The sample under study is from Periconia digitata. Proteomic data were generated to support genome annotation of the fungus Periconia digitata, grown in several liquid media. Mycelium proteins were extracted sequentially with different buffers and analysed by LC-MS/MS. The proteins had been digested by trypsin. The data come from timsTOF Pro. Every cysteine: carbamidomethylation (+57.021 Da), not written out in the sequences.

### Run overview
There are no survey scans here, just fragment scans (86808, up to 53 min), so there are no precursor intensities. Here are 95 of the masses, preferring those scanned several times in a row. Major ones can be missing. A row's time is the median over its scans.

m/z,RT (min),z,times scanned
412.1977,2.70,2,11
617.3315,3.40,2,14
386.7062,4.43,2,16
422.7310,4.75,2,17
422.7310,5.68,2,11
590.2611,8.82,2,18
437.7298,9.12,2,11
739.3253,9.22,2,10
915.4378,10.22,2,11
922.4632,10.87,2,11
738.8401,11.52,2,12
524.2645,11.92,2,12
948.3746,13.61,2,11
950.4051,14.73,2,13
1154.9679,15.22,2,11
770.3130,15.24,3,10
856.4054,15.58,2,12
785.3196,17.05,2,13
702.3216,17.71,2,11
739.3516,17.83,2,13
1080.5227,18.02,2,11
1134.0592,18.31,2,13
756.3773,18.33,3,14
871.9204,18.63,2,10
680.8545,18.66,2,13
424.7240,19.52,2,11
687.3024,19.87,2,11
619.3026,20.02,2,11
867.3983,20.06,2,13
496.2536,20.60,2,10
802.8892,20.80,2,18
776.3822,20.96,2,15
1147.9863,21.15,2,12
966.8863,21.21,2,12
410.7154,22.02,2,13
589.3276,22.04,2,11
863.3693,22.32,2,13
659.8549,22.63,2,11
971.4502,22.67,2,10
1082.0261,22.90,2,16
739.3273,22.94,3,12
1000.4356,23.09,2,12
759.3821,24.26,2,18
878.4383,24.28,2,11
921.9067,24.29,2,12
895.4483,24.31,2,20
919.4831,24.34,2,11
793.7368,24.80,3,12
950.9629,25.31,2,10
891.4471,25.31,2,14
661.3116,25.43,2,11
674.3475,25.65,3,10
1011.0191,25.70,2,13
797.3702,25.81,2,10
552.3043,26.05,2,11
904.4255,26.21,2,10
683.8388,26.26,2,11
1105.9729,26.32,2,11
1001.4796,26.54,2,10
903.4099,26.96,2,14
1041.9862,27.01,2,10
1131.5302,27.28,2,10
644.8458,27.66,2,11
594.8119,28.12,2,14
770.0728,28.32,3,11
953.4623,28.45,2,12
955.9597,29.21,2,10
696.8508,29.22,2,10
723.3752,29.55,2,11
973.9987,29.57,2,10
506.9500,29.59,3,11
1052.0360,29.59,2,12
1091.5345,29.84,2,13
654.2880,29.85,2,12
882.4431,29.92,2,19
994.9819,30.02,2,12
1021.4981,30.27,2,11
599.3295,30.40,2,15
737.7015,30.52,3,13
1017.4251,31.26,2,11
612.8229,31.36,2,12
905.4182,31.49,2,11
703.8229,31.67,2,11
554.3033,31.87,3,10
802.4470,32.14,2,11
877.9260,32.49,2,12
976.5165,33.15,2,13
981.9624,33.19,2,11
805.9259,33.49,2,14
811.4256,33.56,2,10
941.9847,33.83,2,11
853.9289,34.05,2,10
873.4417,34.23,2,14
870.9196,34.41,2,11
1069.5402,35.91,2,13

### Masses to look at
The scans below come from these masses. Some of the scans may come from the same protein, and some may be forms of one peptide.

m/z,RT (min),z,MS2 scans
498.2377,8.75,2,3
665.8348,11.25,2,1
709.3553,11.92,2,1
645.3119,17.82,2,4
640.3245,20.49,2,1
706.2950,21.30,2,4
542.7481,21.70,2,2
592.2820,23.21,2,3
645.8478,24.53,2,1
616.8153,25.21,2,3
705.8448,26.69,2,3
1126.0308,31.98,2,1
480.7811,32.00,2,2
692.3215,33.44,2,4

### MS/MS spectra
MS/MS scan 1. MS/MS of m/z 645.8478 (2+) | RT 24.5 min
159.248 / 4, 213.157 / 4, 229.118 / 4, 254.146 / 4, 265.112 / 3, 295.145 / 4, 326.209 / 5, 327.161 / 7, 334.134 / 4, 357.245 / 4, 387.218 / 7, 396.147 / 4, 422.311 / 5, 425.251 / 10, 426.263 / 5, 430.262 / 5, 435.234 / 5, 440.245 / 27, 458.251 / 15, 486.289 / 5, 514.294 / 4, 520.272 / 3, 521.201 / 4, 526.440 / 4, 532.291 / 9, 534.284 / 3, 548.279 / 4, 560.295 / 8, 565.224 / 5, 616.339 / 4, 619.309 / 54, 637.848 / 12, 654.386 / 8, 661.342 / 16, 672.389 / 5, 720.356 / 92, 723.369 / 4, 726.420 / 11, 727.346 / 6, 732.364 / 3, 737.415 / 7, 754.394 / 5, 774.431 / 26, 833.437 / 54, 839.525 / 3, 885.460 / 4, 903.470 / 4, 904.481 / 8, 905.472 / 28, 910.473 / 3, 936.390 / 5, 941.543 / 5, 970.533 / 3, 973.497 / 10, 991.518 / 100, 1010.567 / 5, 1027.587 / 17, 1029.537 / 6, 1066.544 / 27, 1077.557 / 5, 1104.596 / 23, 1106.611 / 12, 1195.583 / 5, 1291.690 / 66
ID: SVLSAITSTQQR 99%
Fragment ions: 532.291 [y4]; 619.309 [y5 +S]; 720.356 [y6 +T]; 833.437 [y7 +I]; 904.481 [y8 +A]; 991.518 [y9 +S]; 1104.596 [y10 +L]; 387.218 [b4]; 458.251 [b5 +A]; 672.389 [b7 +IT]; 973.497 [y9-H2O]; 440.245 [b5-H2O]; 654.386 [b7-H2O]; 970.533 [b10-H2O]; 430.262 [a5]; 213.157 [int(VL)]

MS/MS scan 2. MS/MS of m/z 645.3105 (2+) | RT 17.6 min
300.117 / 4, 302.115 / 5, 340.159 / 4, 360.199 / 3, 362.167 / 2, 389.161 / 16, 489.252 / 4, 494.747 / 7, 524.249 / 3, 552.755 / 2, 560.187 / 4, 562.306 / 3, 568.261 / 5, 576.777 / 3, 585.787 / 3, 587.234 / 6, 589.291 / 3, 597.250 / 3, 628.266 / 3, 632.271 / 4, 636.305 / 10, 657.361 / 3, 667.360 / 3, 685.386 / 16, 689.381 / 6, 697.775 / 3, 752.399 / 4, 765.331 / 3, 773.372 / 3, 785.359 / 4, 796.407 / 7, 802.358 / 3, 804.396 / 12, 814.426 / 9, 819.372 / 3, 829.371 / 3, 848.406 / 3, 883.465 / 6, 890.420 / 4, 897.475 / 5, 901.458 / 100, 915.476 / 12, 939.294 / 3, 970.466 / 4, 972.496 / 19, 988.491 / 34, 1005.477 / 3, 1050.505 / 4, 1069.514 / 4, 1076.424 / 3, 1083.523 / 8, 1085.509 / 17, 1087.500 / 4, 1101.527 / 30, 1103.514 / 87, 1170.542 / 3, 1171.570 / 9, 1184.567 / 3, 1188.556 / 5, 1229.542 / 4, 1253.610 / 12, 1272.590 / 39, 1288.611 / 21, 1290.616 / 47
ID: TSEGTETILHTT 99%
Fragment ions: 685.386 [y6]; 814.426 [y7 +E]; 915.476 [y8 +T]; 972.496 [y9 +G]; 1101.527 [y10 +E]; 1188.556 [y11 +S]; 819.372 [b8]; 1069.514 [b10 +LH]; 585.787 [b11++ +T]; 340.159 [y3-H2O]; 796.407 [y7-H2O]; 897.475 [y8-H2O]; 1083.523 [y10-H2O]; 300.117 [b3-H2O]; 587.234 [b6-H2O]; 576.777 [b11-H2O++]; 636.305 [p-H2O++]

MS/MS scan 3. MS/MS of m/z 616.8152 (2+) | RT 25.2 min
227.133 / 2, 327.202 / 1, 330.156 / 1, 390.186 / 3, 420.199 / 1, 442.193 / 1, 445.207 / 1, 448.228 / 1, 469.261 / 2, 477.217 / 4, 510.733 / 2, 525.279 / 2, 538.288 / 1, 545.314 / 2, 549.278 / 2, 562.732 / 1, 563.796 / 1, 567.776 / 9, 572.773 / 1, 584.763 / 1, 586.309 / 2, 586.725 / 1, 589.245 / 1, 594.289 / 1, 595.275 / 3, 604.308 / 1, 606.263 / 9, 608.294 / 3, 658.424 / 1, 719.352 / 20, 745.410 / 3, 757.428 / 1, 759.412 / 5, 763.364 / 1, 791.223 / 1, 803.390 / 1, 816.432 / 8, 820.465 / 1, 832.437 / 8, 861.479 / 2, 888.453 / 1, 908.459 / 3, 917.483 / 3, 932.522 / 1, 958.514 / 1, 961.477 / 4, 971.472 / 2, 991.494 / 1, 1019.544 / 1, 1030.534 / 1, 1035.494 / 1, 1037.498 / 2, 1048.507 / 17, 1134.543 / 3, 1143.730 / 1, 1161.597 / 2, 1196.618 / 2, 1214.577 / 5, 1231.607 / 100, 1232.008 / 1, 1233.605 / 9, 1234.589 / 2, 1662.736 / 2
ID: ALSELLESDQK 99%
Fragment ions: 606.263 [y5]; 719.352 [y6 +L]; 832.437 [y7 +L]; 961.477 [y8 +E]; 1048.507 [y9 +S]; 1161.597 [y10 +L]; 589.245 [y5-NH3]

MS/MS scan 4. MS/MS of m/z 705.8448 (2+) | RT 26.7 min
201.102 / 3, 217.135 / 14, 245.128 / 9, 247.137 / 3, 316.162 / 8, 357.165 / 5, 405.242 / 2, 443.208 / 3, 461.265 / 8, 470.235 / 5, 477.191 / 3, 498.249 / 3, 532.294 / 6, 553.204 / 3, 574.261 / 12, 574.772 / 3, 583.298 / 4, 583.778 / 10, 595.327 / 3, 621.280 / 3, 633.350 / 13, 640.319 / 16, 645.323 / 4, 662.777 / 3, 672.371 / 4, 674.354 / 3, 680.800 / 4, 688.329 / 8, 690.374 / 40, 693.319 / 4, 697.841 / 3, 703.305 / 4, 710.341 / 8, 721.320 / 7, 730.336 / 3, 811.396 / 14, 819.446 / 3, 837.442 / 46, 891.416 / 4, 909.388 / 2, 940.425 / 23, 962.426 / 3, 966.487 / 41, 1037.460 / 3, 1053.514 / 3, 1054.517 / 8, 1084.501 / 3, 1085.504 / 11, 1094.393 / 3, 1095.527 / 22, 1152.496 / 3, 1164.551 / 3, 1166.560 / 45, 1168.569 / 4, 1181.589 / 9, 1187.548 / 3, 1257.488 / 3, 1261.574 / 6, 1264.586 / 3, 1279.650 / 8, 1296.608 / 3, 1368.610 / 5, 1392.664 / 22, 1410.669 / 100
ID: MLAEEFGTASNIK 99%
Fragment ions: 461.265 [y4]; 633.350 [y6 +TA]; 690.374 [y7 +G]; 837.442 [y8 +F]; 966.487 [y9 +E]; 1095.527 [y10 +E]; 1166.560 [y11 +A]; 583.778 [y11++]; 1279.650 [y12 +L]; 640.319 [y12++]; 245.128 [b2 +ML]; 316.162 [b3 +A]; 574.261 [b5 +EE]; 721.320 [b6 +F]; 1037.460 [b10]; 1264.586 [b12 +NI]; 672.371 [y7-H2O]; 819.446 [y8-H2O]; 574.772 [y11-H2O++]; 703.305 [b6-H2O]; 217.135 [a2]; 693.319 [a6]; 443.208 [int(LAEE)]

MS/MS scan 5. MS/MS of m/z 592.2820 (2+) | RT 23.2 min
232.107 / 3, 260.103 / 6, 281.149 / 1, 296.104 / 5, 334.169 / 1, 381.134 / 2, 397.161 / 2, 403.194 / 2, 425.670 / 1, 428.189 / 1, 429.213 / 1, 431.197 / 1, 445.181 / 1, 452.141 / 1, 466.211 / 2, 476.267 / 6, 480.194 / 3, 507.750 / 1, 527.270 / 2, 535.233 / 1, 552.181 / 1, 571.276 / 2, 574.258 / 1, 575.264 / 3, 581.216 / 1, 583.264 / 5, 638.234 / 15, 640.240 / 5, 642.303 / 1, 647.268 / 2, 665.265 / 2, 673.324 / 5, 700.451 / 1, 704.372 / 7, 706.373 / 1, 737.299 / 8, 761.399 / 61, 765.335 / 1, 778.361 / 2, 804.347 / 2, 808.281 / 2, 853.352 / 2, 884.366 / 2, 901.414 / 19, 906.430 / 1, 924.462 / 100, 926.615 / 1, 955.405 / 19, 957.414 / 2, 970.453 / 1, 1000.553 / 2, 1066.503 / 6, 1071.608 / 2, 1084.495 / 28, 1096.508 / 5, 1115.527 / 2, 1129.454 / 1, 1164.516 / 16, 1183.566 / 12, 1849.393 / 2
ID: VCYGIDDTLK 99%
Fragment ions: 476.267 [y4]; 704.372 [y6 +ID]; 761.399 [y7 +G]; 924.462 [y8 +Y]; 1084.495 [y9 +C]; 260.103 [b2 +VC]; 480.194 [b4 +YG]; 574.258 [y5-NH3]; 1066.503 [y9-H2O]; 575.264 [b5-H2O]; 232.107 [a2]; 1183.566 [p]

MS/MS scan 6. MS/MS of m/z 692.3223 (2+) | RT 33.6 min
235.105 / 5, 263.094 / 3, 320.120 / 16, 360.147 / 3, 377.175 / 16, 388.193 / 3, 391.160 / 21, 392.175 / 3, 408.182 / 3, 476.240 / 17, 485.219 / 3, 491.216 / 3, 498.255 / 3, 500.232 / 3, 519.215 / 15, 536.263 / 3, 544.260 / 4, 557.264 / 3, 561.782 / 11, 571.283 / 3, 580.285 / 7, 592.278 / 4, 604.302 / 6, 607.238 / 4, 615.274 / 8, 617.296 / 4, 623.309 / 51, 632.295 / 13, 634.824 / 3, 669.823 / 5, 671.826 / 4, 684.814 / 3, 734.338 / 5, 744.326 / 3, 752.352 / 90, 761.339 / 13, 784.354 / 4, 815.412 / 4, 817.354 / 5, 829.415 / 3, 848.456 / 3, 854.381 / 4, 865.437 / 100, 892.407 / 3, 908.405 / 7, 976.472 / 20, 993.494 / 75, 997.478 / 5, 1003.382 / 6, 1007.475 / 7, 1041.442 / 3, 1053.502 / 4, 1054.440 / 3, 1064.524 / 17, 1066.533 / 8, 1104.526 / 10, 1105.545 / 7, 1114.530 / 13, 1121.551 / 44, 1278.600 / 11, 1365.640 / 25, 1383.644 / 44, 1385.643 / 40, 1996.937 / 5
ID: DFGAQLEFVSDR 99%
Fragment ions: 377.175 [y3 +SDR]; 476.240 [y4 +V]; 623.309 [y5 +F]; 752.352 [y6 +E]; 865.437 [y7 +L]; 993.494 [y8 +Q]; 1064.524 [y9 +A]; 1121.551 [y10 +G]; 320.120 [b3 +DFG]; 391.160 [b4 +A]; 519.215 [b5 +Q]; 632.295 [b6 +L]; 761.339 [b7 +E]; 908.405 [b8 +F]; 1007.475 [b9 +V]; 360.147 [y3-NH3]; 734.338 [y6-H2O]; 976.472 [y8-NH3]; 1104.526 [y10-NH3]; 615.274 [b6-NH3]; 235.105 [a2]; 604.302 [a6]; 1383.644 [p]

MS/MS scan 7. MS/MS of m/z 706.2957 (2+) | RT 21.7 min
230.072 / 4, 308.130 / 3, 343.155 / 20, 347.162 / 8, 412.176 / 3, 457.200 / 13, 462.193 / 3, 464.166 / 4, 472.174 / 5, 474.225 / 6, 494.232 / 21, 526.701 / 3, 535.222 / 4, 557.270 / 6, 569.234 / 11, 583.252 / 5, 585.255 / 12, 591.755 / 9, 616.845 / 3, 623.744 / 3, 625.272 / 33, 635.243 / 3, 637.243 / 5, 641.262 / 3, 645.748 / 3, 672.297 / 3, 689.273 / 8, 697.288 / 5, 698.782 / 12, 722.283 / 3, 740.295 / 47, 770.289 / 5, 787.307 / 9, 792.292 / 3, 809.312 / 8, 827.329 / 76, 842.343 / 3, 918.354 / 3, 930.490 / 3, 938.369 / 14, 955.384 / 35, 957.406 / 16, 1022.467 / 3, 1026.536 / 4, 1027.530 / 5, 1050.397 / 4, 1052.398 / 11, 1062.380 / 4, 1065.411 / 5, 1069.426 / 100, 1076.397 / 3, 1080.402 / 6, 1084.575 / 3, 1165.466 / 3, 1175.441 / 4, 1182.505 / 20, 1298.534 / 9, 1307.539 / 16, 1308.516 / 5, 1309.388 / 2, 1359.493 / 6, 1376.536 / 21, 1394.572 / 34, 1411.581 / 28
ID: NDLNQSDMFDGR 99%
Fragment ions: 347.162 [y3 +DGR]; 494.232 [y4 +F]; 625.272 [y5 +M]; 740.295 [y6 +D]; 827.329 [y7 +S]; 955.384 [y8 +Q]; 1069.426 [y9 +N]; 535.222 [y9++]; 1182.505 [y10 +L]; 591.755 [y10++]; 230.072 [b2 +ND]; 343.155 [b3 +L]; 457.200 [b4 +N]; 585.255 [b5 +Q]; 672.297 [b6 +S]; 787.307 [b7 +D]; 918.354 [b8 +M]; 1065.411 [b9 +F]; 722.283 [y6-H2O]; 809.312 [y7-H2O]; 938.369 [y8-NH3]; 1052.398 [y9-NH3]; 526.701 [y9-NH3++]; 1165.466 [y10-NH3]; 583.252 [y10-NH3++]; 770.289 [b7-NH3]; 697.288 [p-H2O++]; 1411.581 [p]

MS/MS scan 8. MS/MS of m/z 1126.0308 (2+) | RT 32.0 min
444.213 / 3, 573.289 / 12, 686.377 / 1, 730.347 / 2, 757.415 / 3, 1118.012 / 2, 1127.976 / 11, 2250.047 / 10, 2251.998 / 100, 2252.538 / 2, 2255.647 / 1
ID: none found

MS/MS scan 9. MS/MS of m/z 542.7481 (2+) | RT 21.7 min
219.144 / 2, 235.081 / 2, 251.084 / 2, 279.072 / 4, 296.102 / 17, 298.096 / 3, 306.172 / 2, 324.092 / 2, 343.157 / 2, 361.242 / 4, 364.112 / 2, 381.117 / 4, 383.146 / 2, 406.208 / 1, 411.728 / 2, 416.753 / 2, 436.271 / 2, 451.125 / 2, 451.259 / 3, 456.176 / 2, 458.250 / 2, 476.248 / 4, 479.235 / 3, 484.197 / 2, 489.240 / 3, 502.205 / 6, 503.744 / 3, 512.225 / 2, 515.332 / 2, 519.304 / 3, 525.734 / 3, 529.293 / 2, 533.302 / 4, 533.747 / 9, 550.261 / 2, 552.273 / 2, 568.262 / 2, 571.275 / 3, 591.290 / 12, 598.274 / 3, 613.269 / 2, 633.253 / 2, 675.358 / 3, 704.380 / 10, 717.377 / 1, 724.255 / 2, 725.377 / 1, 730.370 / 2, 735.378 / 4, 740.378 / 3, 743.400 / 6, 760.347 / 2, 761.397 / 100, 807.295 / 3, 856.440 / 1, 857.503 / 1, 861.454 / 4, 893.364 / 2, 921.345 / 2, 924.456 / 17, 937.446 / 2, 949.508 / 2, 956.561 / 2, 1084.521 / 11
Against scan 5, this peptide measures about 99.07 Da lighter. Shared peaks include that scan's y6, y7 and y8. Moved by the same mass: scan 5's b4 to 381.117 (b3 here).
ID: CYGIDDTLK 99%
Fragment ions: 361.242 [y3 +TLK]; 591.290 [y5 +DD]; 704.380 [y6 +I]; 761.397 [y7 +G]; 924.456 [y8 +Y]; 324.092 [b2 +CY]; 381.117 [b3 +G]; 724.255 [b6 +IDD]; 458.250 [y4-H2O]; 743.400 [y7-H2O]; 807.295 [b7-H2O]; 296.102 [a2]; 533.747 [p-H2O++]

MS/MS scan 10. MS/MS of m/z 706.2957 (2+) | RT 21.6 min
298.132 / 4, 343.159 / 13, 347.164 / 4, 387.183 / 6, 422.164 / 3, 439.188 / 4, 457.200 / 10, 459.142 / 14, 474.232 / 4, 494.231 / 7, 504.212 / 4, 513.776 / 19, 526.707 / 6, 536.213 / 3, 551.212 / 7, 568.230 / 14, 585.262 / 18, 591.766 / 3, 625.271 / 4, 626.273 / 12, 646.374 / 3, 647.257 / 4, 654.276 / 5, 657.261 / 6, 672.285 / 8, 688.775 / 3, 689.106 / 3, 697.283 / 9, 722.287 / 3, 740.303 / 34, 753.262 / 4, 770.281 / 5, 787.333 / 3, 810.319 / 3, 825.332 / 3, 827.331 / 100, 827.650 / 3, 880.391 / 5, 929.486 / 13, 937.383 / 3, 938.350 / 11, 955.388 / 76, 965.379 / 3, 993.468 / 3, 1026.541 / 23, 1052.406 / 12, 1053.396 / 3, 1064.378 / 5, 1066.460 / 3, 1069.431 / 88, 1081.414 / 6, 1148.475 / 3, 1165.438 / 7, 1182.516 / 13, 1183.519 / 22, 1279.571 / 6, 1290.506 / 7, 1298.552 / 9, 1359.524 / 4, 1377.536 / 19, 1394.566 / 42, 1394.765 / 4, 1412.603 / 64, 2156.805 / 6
The same precursor as scan 7 and at about the same time. The peaks in common include scan 7's y4, y5, y6, y7, y8, y9, y10 and y10++.
ID: NDLNQSDMFDGR 99%
Fragment ions: 347.164 [y3 +DGR]; 494.231 [y4 +F]; 625.271 [y5 +M]; 740.303 [y6 +D]; 827.331 [y7 +S]; 955.388 [y8 +Q]; 1069.431 [y9 +N]; 1182.516 [y10 +L]; 591.766 [y10++]; 343.159 [b3 +NDL]; 457.200 [b4 +N]; 585.262 [b5 +Q]; 672.285 [b6 +S]; 787.333 [b7 +D]; 722.287 [y6-H2O]; 810.319 [y7-NH3]; 937.383 [y8-H2O]; 938.350 [y8-NH3]; 1052.406 [y9-NH3]; 526.707 [y9-NH3++]; 439.188 [b4-H2O]; 568.230 [b5-NH3]; 654.276 [b6-H2O]; 770.281 [b7-NH3]; 697.283 [p-H2O++]

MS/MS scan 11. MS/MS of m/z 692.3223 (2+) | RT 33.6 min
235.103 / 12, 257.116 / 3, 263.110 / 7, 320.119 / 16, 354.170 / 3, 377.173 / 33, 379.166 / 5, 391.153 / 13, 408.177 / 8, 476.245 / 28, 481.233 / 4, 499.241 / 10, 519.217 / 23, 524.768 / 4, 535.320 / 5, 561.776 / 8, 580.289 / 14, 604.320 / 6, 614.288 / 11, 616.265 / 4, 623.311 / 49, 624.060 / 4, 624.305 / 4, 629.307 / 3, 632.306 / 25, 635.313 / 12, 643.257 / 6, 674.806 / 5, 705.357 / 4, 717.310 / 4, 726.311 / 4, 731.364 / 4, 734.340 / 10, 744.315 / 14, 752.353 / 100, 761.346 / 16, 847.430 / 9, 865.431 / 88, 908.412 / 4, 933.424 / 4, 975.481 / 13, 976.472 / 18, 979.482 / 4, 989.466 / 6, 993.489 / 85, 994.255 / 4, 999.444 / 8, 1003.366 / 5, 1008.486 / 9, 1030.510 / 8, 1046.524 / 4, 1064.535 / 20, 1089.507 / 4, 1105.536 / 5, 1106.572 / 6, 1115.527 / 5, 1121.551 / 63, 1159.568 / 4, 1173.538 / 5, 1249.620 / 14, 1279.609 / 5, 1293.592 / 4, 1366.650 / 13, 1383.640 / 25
Same precursor as scan 6 and at about the same time. Shared peaks include scan 6's y3, y4, y5, y6, y7, y8, y9 and y10.
ID: DFGAQLEFVSDR 99%
Fragment ions: 377.173 [y3 +SDR]; 476.245 [y4 +V]; 623.311 [y5 +F]; 752.353 [y6 +E]; 865.431 [y7 +L]; 993.489 [y8 +Q]; 1064.535 [y9 +A]; 1121.551 [y10 +G]; 320.119 [b3 +DFG]; 391.153 [b4 +A]; 519.217 [b5 +Q]; 632.306 [b6 +L]; 761.346 [b7 +E]; 908.412 [b8 +F]; 734.340 [y6-H2O]; 847.430 [y7-H2O]; 975.481 [y8-H2O]; 976.472 [y8-NH3]; 1046.524 [y9-H2O]; 614.288 [b6-H2O]; 744.315 [b7-NH3]; 989.466 [b9-H2O]; 235.103 [a2]; 1383.640 [p]

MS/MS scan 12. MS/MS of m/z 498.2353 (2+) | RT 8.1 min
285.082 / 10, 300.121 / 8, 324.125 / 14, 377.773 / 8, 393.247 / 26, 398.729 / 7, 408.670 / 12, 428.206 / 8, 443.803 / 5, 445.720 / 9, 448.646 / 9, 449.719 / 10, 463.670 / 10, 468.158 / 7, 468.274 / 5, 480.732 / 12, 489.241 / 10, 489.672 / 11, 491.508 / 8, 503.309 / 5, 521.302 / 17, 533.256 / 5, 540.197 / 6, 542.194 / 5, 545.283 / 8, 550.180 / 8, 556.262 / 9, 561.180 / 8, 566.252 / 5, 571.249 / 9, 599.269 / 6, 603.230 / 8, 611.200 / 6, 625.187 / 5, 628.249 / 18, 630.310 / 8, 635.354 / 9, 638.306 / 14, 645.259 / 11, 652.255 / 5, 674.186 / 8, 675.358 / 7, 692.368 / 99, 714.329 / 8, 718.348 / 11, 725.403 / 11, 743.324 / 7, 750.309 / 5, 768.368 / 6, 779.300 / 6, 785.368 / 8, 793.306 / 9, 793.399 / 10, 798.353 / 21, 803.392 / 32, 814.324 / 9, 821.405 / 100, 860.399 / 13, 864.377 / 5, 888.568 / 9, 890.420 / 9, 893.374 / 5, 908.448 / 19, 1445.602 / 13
ID: SSEGNQFVK 99%
Fragment ions: 393.247 [y3 +FVK]; 521.302 [y4 +Q]; 635.354 [y5 +N]; 692.368 [y6 +G]; 821.405 [y7 +E]; 908.448 [y8 +S]; 603.230 [b6]; 750.309 [b7 +F]; 675.358 [y6-NH3]; 803.392 [y7-H2O]; 890.420 [y8-H2O]; 445.720 [y8-H2O++]; 489.241 [p-H2O++]

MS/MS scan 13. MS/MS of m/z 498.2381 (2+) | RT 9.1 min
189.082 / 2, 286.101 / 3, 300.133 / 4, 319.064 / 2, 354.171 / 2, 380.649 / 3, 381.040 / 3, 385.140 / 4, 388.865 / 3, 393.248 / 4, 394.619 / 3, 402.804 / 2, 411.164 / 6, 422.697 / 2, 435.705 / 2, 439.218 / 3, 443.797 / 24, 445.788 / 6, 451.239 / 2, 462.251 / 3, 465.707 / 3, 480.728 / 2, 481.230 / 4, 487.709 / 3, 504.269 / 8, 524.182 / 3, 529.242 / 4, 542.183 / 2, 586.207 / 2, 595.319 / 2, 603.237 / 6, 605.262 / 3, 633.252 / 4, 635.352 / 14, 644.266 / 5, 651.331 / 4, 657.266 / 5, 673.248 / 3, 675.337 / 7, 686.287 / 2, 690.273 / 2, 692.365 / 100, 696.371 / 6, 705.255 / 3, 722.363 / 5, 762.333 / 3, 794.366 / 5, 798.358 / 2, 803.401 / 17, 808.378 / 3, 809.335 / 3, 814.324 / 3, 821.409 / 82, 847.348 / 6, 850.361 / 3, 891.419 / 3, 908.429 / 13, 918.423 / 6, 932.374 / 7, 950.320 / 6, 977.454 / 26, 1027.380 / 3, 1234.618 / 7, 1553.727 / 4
Same precursor as scan 12. The peaks in common include scan 12's b6, y3, y5, y6 and y7.
ID: SSEGNQFVK 99%
Fragment ions: 393.248 [y3 +FVK]; 635.352 [y5 +NQ]; 692.365 [y6 +G]; 821.409 [y7 +E]; 603.237 [b6]; 675.337 [y6-NH3]; 803.401 [y7-H2O]; 891.419 [y8-NH3]; 286.101 [b3-H2O]; 586.207 [b6-NH3]

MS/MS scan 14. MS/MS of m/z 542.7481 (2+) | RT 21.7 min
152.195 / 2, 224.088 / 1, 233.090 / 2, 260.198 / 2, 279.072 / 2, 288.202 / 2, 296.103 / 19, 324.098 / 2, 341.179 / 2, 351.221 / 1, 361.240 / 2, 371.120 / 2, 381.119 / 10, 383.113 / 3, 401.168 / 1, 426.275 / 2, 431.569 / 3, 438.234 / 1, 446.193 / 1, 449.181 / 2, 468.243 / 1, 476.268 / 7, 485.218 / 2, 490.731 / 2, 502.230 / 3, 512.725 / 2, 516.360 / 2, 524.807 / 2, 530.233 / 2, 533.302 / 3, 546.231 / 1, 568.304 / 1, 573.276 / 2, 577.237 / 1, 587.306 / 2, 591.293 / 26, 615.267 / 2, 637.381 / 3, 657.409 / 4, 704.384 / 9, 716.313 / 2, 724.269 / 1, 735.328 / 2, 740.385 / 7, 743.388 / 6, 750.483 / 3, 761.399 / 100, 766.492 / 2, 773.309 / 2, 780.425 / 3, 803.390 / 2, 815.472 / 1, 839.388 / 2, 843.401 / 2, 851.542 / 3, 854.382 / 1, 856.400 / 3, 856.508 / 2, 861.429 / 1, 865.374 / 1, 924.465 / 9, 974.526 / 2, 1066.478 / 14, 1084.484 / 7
The same precursor as scan 9 and at about the same time. The peaks in common include scan 9's b2, b3, b6, y3, y5, y6, y7 and y8.
ID: CYGIDDTLK 99%
Fragment ions: 260.198 [y2 +LK]; 361.240 [y3 +T]; 476.268 [y4 +D]; 591.293 [y5 +D]; 704.384 [y6 +I]; 761.399 [y7 +G]; 924.465 [y8 +Y]; 324.098 [b2 +CY]; 381.119 [b3 +G]; 724.269 [b6 +IDD]; 573.276 [y5-H2O]; 743.388 [y7-H2O]; 296.103 [a2]; 1084.484 [p]

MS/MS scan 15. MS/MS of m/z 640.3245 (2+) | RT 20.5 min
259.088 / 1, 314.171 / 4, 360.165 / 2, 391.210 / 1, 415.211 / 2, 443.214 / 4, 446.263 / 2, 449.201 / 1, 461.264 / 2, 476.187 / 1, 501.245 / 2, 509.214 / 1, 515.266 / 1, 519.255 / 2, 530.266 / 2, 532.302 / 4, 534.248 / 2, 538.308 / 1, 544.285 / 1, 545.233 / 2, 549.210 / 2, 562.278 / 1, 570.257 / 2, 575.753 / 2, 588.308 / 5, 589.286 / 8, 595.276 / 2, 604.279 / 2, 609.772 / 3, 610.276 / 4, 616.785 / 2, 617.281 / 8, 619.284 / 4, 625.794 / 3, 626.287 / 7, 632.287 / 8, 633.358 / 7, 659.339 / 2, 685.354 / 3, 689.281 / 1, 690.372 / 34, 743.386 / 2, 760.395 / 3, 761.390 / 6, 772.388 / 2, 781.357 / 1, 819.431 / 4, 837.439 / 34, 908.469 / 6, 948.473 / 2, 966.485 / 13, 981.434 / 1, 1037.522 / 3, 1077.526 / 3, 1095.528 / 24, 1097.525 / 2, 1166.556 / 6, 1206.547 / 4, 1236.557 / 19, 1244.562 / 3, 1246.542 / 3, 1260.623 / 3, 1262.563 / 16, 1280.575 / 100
Relative to scan 4, the neutral mass is about 131.04 Da lighter. Shared peaks include scan 4's y4, y6, y7, y8, y9, y10 and y11. Moved by the same mass: that scan's b5 to 443.214 (b4 here).
ID: LAEEFGTASNIK 99%
Fragment ions: 461.264 [y4]; 532.302 [y5 +A]; 633.358 [y6 +T]; 690.372 [y7 +G]; 837.439 [y8 +F]; 966.485 [y9 +E]; 1095.528 [y10 +E]; 1166.556 [y11 +A]; 314.171 [b3 +LAE]; 443.214 [b4 +E]; 819.431 [y8-H2O]; 948.473 [y9-H2O]; 1077.526 [y10-H2O]

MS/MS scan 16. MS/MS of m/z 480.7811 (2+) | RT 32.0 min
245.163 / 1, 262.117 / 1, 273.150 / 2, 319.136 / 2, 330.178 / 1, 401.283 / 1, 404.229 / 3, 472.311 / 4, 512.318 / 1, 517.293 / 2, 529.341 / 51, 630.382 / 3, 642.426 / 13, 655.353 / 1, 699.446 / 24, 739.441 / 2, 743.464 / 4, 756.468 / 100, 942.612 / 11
ID: GFGGIGAILR 99%
Fragment ions: 401.283 [y3 +ILR]; 529.341 [y5 +GA]; 642.426 [y6 +I]; 699.446 [y7 +G]; 756.468 [y8 +G]; 262.117 [b3 +GFG]; 319.136 [b4 +G]; 512.318 [y5-NH3]; 739.441 [y8-NH3]; 655.353 [b8-H2O]

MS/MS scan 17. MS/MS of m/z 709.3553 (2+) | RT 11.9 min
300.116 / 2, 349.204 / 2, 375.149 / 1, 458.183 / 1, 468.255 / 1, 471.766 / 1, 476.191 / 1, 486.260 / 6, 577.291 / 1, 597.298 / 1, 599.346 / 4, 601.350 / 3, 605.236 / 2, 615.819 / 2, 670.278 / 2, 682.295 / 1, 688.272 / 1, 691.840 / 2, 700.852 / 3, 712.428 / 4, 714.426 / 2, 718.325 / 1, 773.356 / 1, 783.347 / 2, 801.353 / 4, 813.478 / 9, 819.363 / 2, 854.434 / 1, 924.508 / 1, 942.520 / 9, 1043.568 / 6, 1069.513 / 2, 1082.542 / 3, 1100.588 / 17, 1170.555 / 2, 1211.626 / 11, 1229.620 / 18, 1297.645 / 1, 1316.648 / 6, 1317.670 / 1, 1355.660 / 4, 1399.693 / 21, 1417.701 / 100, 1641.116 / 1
Compared with scan 2, the neutral mass is about 128.09 Da heavier. Recurring here: that scan's b8 and b10. Moved by the same mass: scan 2's y6 to 813.478 (y7 here), y7 to 942.520 (y8 here), y8 to 1043.568 (y9 here), y9 to 1100.588 (y10 here), y10 to 1229.620 (y11 here).
ID: TSEGTETILHTTK 99%
Fragment ions: 349.204 [y3 +TTK]; 486.260 [y4 +H]; 599.346 [y5 +L]; 712.428 [y6 +I]; 813.478 [y7 +T]; 942.520 [y8 +E]; 471.766 [y8++]; 1043.568 [y9 +T]; 1100.588 [y10 +G]; 1229.620 [y11 +E]; 1316.648 [y12 +S]; 375.149 [b4]; 476.191 [b5 +T]; 605.236 [b6 +E]; 819.363 [b8 +TI]; 1069.513 [b10 +LH]; 1170.555 [b11 +T]; 468.255 [y4-H2O]; 924.508 [y8-H2O]; 1211.626 [y11-H2O]; 300.116 [b3-H2O]; 458.183 [b5-H2O]; 688.272 [b7-H2O]; 801.353 [b8-H2O]; 700.852 [p-NH3++]; 1417.701 [p]

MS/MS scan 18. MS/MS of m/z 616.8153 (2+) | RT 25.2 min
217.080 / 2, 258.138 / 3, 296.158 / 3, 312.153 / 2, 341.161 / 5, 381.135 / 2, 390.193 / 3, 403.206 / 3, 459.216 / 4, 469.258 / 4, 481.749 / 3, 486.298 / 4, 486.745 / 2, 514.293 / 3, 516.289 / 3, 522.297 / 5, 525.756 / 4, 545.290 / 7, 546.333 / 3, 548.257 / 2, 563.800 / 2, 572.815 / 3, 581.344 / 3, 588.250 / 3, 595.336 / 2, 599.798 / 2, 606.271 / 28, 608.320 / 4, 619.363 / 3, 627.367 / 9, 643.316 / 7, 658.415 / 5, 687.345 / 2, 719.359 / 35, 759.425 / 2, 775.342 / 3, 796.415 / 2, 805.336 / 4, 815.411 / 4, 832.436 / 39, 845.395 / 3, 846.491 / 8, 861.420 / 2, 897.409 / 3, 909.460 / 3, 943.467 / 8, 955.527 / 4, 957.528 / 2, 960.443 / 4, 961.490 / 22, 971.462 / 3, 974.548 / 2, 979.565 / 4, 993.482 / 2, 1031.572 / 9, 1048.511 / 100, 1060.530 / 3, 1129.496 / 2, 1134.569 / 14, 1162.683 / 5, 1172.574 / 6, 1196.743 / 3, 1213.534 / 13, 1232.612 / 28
Same precursor as scan 3 and at about the same time. Shared peaks include scan 3's y5, y6, y7, y8 and y9.
ID: ALSELLESDQK 99%
Fragment ions: 390.193 [y3 +DQK]; 606.271 [y5 +ES]; 719.359 [y6 +L]; 832.436 [y7 +L]; 961.490 [y8 +E]; 1048.511 [y9 +S]; 514.293 [b5]; 627.367 [b6 +L]; 459.216 [y4-H2O]; 815.411 [y7-NH3]; 943.467 [y8-H2O]; 608.320 [p-NH3++]; 217.080 [int(SE)]

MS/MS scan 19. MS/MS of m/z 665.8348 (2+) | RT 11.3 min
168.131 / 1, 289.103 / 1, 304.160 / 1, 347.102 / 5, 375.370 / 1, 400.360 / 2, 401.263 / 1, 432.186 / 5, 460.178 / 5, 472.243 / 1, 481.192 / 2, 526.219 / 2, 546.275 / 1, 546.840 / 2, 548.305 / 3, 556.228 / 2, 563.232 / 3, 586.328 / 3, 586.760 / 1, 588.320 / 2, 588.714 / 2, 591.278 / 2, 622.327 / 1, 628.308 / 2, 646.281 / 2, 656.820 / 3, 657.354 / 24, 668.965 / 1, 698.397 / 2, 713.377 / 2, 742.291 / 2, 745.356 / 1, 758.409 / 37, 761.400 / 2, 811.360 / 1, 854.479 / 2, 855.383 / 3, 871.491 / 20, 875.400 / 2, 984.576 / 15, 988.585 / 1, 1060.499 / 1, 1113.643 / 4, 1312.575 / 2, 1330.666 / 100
ID: CGEIITAEGKPR 80%
Fragment ions: 586.328 [y5]; 657.354 [y6 +A]; 758.409 [y7 +T]; 871.491 [y8 +I]; 984.576 [y9 +I]; 1113.643 [y10 +E]; 347.102 [b3 +CGE]; 460.178 [b4 +I]; 745.356 [b7 +ITA]; 854.479 [y8-NH3]; 548.305 [y10-H2O++]; 432.186 [a4]; 1330.666 [p]

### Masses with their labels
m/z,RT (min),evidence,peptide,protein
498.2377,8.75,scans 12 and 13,SSEGNQFVK,eRF1/Pelota-like N-terminal domain-containing protein (A0A9W4XLW6)
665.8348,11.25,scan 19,CGEIITAEGKPR (uncertain),"eRF1/Pelota-like N-terminal domain-containing protein (A0A9W4XLW6), if the peptide is right"
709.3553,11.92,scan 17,TSEGTETILHTTK,eRF1/Pelota-like N-terminal domain-containing protein (A0A9W4XLW6)
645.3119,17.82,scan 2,TSEGTETILHTT,eRF1/Pelota-like N-terminal domain-containing protein (A0A9W4XLW6)
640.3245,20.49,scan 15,LAEEFGTASNIK,eRF1/Pelota-like N-terminal domain-containing protein (A0A9W4XLW6)
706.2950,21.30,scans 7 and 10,NDLNQSDMFDGR,eRF1/Pelota-like N-terminal domain-containing protein (A0A9W4XLW6)
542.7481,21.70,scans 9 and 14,CYGIDDTLK,eRF1/Pelota-like N-terminal domain-containing protein (A0A9W4XLW6)
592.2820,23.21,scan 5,VCYGIDDTLK,eRF1/Pelota-like N-terminal domain-containing protein (A0A9W4XLW6)
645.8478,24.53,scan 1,SVLSAITSTQQR,eRF1/Pelota-like N-terminal domain-containing protein (A0A9W4XLW6)
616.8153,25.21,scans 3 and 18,ALSELLESDQK,eRF1/Pelota-like N-terminal domain-containing protein (A0A9W4XLW6)
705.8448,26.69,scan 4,MLAEEFGTASNIK,eRF1/Pelota-like N-terminal domain-containing protein (A0A9W4XLW6)
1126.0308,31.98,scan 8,not assigned,-
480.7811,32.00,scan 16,GFGGIGAILR,eRF1/Pelota-like N-terminal domain-containing protein (A0A9W4XLW6)
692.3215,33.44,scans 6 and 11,DFGAQLEFVSDR,eRF1/Pelota-like N-terminal domain-containing protein (A0A9W4XLW6)

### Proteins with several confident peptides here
- Scans 1, 2, 3, 4, 5, 6, 7, 9, 10, 11, 12, 13, 14, 15, 16, 17 and 18: 12 peptides of eRF1/Pelota-like N-terminal domain-containing protein (PDIGIT_LOCUS6373, A0A9W4XLW6). These scans cover residues 53-65, 72-83, 137-147, 236-247, 303-312, 337-349 and 385-415 of its 435 residues. Scan 19 may belong here too.